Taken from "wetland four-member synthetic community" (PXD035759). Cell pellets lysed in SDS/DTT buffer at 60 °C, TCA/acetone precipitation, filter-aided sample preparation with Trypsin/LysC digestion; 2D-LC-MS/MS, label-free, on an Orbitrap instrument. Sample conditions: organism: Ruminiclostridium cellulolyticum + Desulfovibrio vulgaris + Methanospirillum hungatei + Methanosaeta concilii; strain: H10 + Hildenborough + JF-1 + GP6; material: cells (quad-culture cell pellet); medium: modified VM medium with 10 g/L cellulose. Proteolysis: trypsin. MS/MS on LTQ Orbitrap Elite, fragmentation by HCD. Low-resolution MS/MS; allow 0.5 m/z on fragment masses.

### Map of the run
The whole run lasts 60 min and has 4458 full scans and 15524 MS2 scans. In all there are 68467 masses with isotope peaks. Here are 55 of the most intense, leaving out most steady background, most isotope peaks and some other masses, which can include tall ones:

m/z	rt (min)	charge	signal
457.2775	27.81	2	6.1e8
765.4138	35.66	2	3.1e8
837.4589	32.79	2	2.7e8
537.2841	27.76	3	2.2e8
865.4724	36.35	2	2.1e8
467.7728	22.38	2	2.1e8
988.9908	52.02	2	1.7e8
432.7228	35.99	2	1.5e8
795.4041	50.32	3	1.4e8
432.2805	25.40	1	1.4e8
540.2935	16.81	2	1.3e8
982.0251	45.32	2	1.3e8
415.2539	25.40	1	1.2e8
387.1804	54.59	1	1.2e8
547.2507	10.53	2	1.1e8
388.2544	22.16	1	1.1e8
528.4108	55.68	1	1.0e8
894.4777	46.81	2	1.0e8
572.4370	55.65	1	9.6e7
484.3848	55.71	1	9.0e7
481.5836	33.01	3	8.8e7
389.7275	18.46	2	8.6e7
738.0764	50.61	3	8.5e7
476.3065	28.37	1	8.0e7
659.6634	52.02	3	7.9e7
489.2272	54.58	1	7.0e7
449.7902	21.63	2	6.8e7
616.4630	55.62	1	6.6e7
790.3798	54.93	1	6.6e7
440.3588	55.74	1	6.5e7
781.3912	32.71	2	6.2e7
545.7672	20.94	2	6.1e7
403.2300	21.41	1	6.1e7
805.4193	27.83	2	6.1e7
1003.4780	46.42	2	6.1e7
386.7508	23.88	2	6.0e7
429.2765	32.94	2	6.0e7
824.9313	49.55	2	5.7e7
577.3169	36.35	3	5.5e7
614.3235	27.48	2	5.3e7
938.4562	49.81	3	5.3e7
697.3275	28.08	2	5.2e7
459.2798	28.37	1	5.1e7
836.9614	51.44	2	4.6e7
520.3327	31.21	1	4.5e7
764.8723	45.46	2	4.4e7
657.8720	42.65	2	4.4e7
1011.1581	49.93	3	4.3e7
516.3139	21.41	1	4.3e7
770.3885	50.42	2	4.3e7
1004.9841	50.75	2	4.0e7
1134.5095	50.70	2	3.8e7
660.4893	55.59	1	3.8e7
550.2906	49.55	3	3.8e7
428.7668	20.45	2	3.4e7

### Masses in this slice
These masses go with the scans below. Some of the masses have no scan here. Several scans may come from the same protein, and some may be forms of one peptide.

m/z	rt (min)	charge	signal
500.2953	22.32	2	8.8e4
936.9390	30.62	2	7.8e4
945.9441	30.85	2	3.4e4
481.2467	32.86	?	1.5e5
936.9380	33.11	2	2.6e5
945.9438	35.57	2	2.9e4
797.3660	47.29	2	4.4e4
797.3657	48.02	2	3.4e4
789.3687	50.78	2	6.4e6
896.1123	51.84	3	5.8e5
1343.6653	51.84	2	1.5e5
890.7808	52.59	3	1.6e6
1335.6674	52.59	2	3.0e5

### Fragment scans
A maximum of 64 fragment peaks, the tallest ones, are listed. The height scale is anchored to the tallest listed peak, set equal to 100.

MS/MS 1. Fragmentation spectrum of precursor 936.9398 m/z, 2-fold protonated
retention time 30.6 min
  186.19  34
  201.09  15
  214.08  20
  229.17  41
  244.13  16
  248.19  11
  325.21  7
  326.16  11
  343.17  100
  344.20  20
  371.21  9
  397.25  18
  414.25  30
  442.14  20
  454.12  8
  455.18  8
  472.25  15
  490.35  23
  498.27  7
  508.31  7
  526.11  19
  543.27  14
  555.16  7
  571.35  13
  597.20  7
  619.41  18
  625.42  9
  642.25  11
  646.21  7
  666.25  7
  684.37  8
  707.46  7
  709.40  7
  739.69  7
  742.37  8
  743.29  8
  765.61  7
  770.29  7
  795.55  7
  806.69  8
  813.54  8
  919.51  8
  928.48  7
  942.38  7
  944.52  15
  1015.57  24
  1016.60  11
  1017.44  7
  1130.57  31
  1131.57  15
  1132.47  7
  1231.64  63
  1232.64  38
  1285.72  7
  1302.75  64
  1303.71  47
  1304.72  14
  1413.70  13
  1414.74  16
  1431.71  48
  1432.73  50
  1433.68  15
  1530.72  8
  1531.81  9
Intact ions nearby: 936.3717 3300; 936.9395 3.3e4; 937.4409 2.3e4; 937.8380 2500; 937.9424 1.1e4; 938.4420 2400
Candidate peptides:
1. VENVEATDAD(-h2o)VEEEITK | 0.50
2. VENVEATDADVE(-h2o)EEITK | 0.30
The doubt is over which residue is modified.
Source protein: Trigger factor (tig, B8I8F4), if the peptide is right
Peaks accounted for, assuming the first:
b3 343.17
y12 1302.75
y11 1231.64
y13 M+1 1432.73
y13 1431.71
y12 M+1 1303.71
b2 229.17
y11 M+1 1232.64
y10 1130.57
a4 414.25
y9 1015.57
y4 490.35
b4 442.14
y5 619.41
y13-17 1414.74
a2 201.09
y10 M+1 1131.57
y8 944.52
y4-18 472.25
a5 543.27
y13-18 1413.70
b5 571.35
y9 M+1 1016.60
b3-17 326.16
y2 248.19
b6 642.25
y14 M+1 1531.81
b6-17 625.42
y14 1530.72
y12-17 1285.72
b3-18 325.21
y13-18(2+) 707.46
y9(2+) 508.31

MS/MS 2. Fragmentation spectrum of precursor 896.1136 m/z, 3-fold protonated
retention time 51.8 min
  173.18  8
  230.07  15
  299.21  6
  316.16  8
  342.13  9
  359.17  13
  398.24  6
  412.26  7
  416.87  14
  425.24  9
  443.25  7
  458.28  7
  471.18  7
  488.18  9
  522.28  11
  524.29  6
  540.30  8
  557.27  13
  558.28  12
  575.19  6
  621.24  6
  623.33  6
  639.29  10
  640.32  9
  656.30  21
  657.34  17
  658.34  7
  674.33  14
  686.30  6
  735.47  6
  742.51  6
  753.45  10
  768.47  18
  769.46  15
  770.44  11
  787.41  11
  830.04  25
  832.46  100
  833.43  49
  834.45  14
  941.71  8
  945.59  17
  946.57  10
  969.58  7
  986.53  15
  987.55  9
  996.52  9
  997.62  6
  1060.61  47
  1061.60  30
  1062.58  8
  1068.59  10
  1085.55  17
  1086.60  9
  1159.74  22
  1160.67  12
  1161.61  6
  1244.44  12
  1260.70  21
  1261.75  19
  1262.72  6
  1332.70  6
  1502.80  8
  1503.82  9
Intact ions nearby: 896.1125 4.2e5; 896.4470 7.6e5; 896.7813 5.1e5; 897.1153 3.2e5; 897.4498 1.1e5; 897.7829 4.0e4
Candidate peptides:
1. DNEESVIQAVVGNATVDIPNVM(ox)VEK | 0.99
Source protein: Trigger factor (tig, B8I8F4)
Peaks accounted for:
y7 832.46
y7 M+1 833.43
y9 1060.61
y9 M+1 1061.60
y10 1159.74
y11 1260.70
b6-18 656.30
y11 M+1 1261.75
y8 945.59
b10 1085.55
b9 986.53
b2 230.07
b6 674.33
y7(2+) 416.87
b3 359.17
b5-18 557.27
y10 M+1 1160.67
y4 522.28
b7 787.41
b10-17 1068.59
y8 M+1 946.57
b9 M+1 987.55
b4 488.18
b3-17 342.13
b10 M+1 1086.60
y14 M+1 1503.82
y18-18(2+) 941.71
y14 1502.80
b8(2+) 458.28
b9-17 969.58
b4-17 471.18
b5 575.19
y6 735.47

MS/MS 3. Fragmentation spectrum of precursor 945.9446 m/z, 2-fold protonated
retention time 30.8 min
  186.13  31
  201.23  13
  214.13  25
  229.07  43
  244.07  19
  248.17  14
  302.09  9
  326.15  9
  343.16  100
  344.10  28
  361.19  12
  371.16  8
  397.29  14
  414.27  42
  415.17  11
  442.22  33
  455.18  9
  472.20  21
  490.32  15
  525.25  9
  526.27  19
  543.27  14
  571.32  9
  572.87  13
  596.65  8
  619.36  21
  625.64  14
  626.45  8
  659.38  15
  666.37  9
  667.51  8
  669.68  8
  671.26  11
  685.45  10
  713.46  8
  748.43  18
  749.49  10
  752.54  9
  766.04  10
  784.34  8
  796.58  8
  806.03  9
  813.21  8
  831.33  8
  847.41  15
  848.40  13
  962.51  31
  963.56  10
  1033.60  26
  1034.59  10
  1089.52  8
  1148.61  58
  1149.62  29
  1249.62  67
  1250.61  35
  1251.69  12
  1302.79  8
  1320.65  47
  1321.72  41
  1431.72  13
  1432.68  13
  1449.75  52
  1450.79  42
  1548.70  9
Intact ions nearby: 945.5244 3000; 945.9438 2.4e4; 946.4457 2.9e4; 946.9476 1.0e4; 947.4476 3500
Candidate peptides:
1. VENVEATDADVEEEITK | 0.99
Source protein: Trigger factor (tig, B8I8F4)
Peaks accounted for:
b3 343.16
y11 1249.62
y10 1148.61
y13 1449.75
y12 1320.65
b2 229.07
y13 M+1 1450.79
a4 414.27
y12 M+1 1321.72
y11 M+1 1250.61
b4 442.22
y8 962.51
y10 M+1 1149.62
y9 1033.60
y5 619.36
y6 748.43
y4 490.32
y7 847.41
a5 543.27
y2 248.17
y13-17 1432.68
y13-18 1431.72
a2 201.23
y3 361.19
y8 M+1 963.56
y9 M+1 1034.59
y6 M+1 749.49
b3-17 326.15
y14 1548.70
b5 571.32

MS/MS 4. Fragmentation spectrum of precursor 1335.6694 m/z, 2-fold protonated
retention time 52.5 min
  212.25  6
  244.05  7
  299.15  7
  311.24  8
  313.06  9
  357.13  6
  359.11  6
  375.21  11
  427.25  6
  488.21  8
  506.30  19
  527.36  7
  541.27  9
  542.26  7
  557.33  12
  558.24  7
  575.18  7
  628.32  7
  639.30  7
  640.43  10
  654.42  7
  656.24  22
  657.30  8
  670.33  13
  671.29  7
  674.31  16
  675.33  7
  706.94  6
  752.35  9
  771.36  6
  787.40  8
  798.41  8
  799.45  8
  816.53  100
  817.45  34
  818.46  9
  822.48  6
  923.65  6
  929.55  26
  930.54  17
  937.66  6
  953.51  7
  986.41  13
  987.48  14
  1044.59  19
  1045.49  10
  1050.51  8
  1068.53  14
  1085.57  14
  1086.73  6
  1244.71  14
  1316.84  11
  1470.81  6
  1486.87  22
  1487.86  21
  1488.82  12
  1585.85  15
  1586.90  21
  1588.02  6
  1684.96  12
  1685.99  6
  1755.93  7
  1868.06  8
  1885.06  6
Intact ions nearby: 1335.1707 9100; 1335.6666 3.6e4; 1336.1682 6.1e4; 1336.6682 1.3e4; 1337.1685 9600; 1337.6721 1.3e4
Compared with scan 2, the neutral mass is about 15.99 Da lighter. Shared peaks include scan 2's b3, b4, b5, b6, b7, b9 and b10. Shifted by that mass: scan 2's y4 to 506.30, y7 to 816.53, y8 to 929.55, y9 to 1044.59, y11 to 1244.71.
Candidate peptides:
1. DNEESVIQAVVGNATVDIPNVMVEK | 0.99
Source protein: Trigger factor (tig, B8I8F4)
Peaks accounted for:
y7 816.53
y7 M+1 817.45
y8 929.55
y14 1486.87
b6-18 656.24
y14 M+1 1487.86
y4 506.30
y9 1044.59
y8 M+1 930.54
b6 674.31
y15 1585.85
b10 1085.57
y11 1244.71
b10-17 1068.53
b9 986.41
b5-18 557.33
y16 1684.96
y3 375.21
y9 M+1 1045.49
y7-18 798.41
b7 787.40
b4 488.21
b6 M+1 675.33
b5 575.18
y17 1755.93
b2-18 212.25
y16 M+1 1685.99
b10 M+1 1086.73
b3 359.11

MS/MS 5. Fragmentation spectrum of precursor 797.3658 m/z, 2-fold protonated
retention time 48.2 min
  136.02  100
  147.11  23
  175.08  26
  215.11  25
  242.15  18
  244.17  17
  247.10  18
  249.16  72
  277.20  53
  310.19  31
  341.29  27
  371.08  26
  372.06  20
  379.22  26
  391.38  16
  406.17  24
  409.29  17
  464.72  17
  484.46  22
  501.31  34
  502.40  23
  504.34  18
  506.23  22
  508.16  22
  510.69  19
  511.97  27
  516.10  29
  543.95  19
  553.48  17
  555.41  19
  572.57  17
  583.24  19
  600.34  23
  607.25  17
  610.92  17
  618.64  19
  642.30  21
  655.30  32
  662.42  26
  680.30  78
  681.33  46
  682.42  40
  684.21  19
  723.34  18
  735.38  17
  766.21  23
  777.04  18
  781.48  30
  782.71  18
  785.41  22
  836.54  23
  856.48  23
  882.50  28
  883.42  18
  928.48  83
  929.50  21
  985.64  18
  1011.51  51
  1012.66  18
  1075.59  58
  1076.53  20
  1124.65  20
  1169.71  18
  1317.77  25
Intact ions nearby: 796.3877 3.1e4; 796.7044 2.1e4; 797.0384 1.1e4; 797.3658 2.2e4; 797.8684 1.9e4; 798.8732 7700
Candidate peptides:
1. YLEIM(ox)GTDFEGFR | 0.99
Source protein: Trigger factor (tig, B8I8F4)
Peaks accounted for:
y8 928.48
a2 249.16
y9 1075.59
b2 277.20
b4-18 501.31
y5 655.30
y1 175.08
y3 379.22
b3 406.17
y4 508.16
y8 M+1 929.50
y9 M+1 1076.53
b6 723.34
y8(2+) 464.72

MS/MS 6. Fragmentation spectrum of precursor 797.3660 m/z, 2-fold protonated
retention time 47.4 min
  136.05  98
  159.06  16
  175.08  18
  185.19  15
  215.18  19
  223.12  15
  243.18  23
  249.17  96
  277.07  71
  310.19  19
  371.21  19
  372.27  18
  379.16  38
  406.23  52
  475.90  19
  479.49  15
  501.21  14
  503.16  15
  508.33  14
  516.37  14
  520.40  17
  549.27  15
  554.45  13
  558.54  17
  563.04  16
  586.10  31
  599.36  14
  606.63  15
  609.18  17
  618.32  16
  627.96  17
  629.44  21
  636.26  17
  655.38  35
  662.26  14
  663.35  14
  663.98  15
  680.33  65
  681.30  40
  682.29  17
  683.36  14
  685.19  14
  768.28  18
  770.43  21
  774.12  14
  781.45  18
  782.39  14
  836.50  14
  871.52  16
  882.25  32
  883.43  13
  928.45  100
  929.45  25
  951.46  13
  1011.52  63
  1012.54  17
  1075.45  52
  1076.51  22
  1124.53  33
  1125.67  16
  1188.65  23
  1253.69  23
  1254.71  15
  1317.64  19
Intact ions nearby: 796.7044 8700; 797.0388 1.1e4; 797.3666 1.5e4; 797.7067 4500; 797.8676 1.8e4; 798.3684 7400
The same precursor as scan 5. Shared peaks include that scan's b2, b3, y1, y3, y4, y5, y8 and y9.
Candidate peptides:
1. YLEIM(ox)GTDFEGFR | 0.99
Source protein: Trigger factor (tig, B8I8F4)
Peaks accounted for:
y8 928.45
a2 249.17
b2 277.07
b3 406.23
y9 1075.45
y3 379.16
y5 655.38
y8 M+1 929.45
y10 1188.65
y9 M+1 1076.51
y6 770.43
y11 1317.64
y1 175.08
y7 871.52
y4 508.33
b4-18 501.21

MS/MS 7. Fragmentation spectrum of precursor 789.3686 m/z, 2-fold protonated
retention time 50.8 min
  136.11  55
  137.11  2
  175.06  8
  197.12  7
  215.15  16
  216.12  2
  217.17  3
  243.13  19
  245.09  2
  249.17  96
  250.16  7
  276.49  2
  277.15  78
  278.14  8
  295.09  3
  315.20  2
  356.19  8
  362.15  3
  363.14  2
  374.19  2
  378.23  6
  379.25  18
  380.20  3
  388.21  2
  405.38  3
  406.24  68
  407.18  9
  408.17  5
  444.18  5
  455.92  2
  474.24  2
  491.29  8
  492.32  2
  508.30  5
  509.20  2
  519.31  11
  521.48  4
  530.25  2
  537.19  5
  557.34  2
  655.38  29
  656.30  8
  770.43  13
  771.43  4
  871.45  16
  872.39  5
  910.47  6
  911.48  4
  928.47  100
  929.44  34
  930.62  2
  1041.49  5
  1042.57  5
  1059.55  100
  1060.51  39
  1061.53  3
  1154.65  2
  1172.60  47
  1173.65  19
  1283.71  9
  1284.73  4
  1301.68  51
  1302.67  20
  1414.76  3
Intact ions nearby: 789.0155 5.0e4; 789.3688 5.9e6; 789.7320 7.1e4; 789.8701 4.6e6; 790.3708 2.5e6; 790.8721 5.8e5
Compared with scan 5, this peptide measures about 15.99 Da lighter. Recurring here: scan 5's b2, b3, y1, y3, y4, y5 and y8. Moved by the same mass: scan 5's y9 to 1059.55.
Candidate peptides:
1. YLEIMGTDFEGFR | 0.99
Source protein: Trigger factor (tig, B8I8F4)
Peaks accounted for:
y8 928.47
y9 1059.55
a2 249.17
b2 277.15
b3 406.24
y11 1301.68
y10 1172.60
y9 M+1 1060.51
y8 M+1 929.44
y5 655.38
y11 M+1 1302.67
y10 M+1 1173.65
y3 379.25
y7 871.45
y6 770.43
b4 519.31
b3 M+1 407.18
y11-18 1283.71
a4 or y4-17 491.29
y5 M+1 656.30
y1 175.06
a3 378.23
y8-18 910.47
y4 508.30
y9-18 1041.49
y7 M+1 872.39
y11-18 M+1 1284.73
y6 M+1 771.43
y12 1414.76
y3-17 362.15
y3 M+1 380.20
y9(2+) 530.25
b3-18 388.21
y10-18 1154.65
y4 M+1 509.20

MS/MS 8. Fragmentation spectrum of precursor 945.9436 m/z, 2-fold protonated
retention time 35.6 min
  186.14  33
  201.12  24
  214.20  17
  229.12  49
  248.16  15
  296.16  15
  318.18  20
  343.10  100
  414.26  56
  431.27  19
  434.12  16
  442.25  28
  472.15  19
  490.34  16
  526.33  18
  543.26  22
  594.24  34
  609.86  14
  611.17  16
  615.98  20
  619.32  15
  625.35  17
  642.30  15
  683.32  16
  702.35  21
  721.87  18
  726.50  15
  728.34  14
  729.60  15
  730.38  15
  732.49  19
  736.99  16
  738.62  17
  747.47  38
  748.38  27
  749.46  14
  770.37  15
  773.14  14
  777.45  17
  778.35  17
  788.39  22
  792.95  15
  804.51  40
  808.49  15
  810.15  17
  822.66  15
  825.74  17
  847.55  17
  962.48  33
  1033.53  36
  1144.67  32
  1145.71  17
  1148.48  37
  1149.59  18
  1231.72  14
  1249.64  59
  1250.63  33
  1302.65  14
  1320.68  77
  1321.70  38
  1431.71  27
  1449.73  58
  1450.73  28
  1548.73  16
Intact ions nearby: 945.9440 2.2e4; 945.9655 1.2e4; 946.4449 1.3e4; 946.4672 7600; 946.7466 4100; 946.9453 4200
Same precursor as scan 3, but 5 min later. Recurring here: that scan's y7, y8, y9, y10, y11, y12, y13 and y14.
Candidate peptides:
1. VENVEATDADVEEEITK | 0.99
Source protein: Trigger factor (tig, B8I8F4)
Peaks accounted for:
b3 343.10
y12 1320.68
y11 1249.64
y13 1449.73
a4 414.26
b2 229.12
y12 M+1 1321.70
y10 1148.48
y9 1033.53
y11 M+1 1250.63
y8 962.48
y13 M+1 1450.73
b4 442.25
y6 748.38
y13-18 1431.71
a2 201.12
a5 543.26
y10 M+1 1149.59
y7 847.55
b6-17 625.35
y4 490.34
y14 1548.73
b6 642.30
y6-18 730.38
y5 619.32
y2 248.16
y6 M+1 749.46
y12-18 1302.65

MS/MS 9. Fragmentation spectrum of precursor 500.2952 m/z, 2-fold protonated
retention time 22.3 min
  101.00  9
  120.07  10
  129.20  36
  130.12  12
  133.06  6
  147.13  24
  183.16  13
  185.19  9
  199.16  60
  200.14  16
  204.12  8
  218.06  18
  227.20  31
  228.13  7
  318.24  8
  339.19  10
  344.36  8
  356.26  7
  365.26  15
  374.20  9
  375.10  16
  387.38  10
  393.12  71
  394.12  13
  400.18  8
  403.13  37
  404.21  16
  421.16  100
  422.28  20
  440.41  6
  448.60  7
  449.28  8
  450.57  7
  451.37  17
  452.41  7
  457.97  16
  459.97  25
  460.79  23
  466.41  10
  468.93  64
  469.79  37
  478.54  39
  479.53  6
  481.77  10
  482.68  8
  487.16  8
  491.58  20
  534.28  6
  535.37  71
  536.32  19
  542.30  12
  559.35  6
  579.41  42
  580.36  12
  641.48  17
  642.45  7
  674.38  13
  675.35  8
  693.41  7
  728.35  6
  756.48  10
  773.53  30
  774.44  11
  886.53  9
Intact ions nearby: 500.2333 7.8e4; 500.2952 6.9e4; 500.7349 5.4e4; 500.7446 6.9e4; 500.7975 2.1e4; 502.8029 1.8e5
Candidate peptides:
1. ILVDNAKLN | 0.90
Source protein: Trigger factor (tig, B8I8F4)
Peaks accounted for:
a2 199.16
b2 227.20
y7 773.53
parent-18(2+) 491.58
y6 674.38
y5-17 542.30
y7 M+1 774.44
y7(2+) 387.38
y7-17 756.48
y3 374.20
y8 886.53
y3-18 356.26
y1 133.06
y5 559.35

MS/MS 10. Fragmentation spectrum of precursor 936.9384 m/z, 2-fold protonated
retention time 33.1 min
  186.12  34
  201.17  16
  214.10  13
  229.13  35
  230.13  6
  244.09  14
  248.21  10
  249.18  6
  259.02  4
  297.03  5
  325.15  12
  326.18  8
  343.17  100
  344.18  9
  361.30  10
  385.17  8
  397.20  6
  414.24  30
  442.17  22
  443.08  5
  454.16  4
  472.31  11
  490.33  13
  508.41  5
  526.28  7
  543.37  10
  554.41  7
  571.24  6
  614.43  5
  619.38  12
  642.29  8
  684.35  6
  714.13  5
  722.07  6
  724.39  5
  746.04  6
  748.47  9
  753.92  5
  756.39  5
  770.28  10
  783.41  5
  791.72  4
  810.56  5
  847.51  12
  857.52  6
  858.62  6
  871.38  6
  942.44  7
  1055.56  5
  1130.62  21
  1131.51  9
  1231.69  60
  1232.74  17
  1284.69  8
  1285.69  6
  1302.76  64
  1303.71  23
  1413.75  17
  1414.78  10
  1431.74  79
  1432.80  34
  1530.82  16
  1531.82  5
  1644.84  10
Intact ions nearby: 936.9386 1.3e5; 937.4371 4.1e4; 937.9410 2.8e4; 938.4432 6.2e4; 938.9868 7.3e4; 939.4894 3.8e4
Against scan 8, the neutral mass is about 18.01 Da lighter. The peaks in common include scan 8's b3, b4, b6, y2, y4, y5, y6 and y7. Shifted by that mass: that scan's y10 to 1130.62, y11 to 1231.69, y12 to 1302.76, y13 to 1431.74, y14 to 1530.82.
Candidate peptides:
1. VENVEATD(-h2o)ADVEEEITK | 0.50
2. VENVEATDAD(-h2o)VEEEITK | 0.30
The doubt is over which residue is modified.
Source protein: Trigger factor (tig, B8I8F4)
Peaks accounted for, assuming the first:
b3 343.17
y13 1431.74
y12 1302.76
y11 1231.69
b2 229.13
y13 M+1 1432.80
a4 414.24
y12 M+1 1303.71
b4 442.17
y10 1130.62
y11 M+1 1232.74
y13-18 1413.75
a2 201.17
y14 1530.82
y4 490.33
y5 619.38
y7 847.51
b3-18 325.15
y4-18 472.31
a5 543.37
y2 248.21
y13-18 M+1 1414.78
y15 1644.84
y3 361.30
y6 748.47
y10 M+1 1131.51
y12-18 1284.69
b6 642.29
b5-17 554.41
b5 571.24
y9-18(2+) 508.41
b4 M+1 443.08
a6 614.43
y14 M+1 1531.82

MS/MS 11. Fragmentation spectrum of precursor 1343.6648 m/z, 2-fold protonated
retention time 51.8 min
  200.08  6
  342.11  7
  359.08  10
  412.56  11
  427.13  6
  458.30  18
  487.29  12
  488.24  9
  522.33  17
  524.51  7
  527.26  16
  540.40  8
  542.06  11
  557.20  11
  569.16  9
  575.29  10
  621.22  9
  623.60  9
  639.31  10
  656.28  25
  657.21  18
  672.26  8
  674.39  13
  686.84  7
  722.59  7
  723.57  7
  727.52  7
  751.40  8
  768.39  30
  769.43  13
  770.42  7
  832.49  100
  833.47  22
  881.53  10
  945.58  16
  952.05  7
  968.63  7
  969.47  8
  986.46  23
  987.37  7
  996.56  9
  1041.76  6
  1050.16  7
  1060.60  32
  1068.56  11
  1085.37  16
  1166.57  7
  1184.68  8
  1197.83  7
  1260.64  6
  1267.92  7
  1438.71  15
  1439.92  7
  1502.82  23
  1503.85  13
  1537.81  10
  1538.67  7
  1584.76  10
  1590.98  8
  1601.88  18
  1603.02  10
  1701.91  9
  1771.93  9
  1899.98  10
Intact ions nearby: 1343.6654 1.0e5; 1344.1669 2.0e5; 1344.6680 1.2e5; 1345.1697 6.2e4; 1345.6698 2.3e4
The same neutral mass as scan 2, at another charge and at about the same time. The peaks in common include scan 2's b6, b9, y4, y7, y8, y9, y11 and y14.
Candidate peptides:
1. DNEESVIQAVVGNATVDIPNVM(ox)VEK | 0.99
Source protein: Trigger factor (tig, B8I8F4)
Peaks accounted for:
y7 832.49
y9 1060.60
b6-18 656.28
b9 986.46
y14 1502.82
y7 M+1 833.47
y15 1601.88
y4 522.33
y8 945.58
b6 674.39
y14 M+1 1503.85
b5-18 557.20
b10-17 1068.56
b3 359.08
y15 M+1 1603.02
y15-17 1584.76
b5 575.29
y18 1899.98
y17 1771.93
b4 488.24
b11 1184.68
b9-17 969.47
b9 M+1 987.37
b9-18 968.63
b11-18 1166.57
b3-17 342.11
y11 1260.64

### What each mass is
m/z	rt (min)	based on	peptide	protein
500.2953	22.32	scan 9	ILVDNAKLN	tig
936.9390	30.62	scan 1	VENVEATDAD(-h2o)VEEEITK (uncertain)	tig, if the peptide is right
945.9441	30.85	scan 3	VENVEATDADVEEEITK	tig
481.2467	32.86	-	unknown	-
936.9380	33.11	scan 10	VENVEATD(-h2o)ADVEEEITK (site uncertain)	tig
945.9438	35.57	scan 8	VENVEATDADVEEEITK	tig
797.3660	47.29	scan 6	YLEIM(ox)GTDFEGFR	tig
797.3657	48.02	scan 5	YLEIM(ox)GTDFEGFR	tig
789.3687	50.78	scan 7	YLEIMGTDFEGFR	tig
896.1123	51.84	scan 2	DNEESVIQAVVGNATVDIPNVM(ox)VEK	tig
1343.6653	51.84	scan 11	DNEESVIQAVVGNATVDIPNVM(ox)VEK	tig
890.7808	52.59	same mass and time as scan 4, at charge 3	DNEESVIQAVVGNATVDIPNVMVEK	tig
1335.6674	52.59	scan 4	DNEESVIQAVVGNATVDIPNVMVEK	tig

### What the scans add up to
- Scans 2, 3, 4, 5, 6, 7, 8, 9, 10 and 11: 4 peptides of Trigger factor (tig, B8I8F4). These scans cover residues 286-310, 333-345, 368-384 and 420-428 of its 428 residues. Scan 1 may belong here too.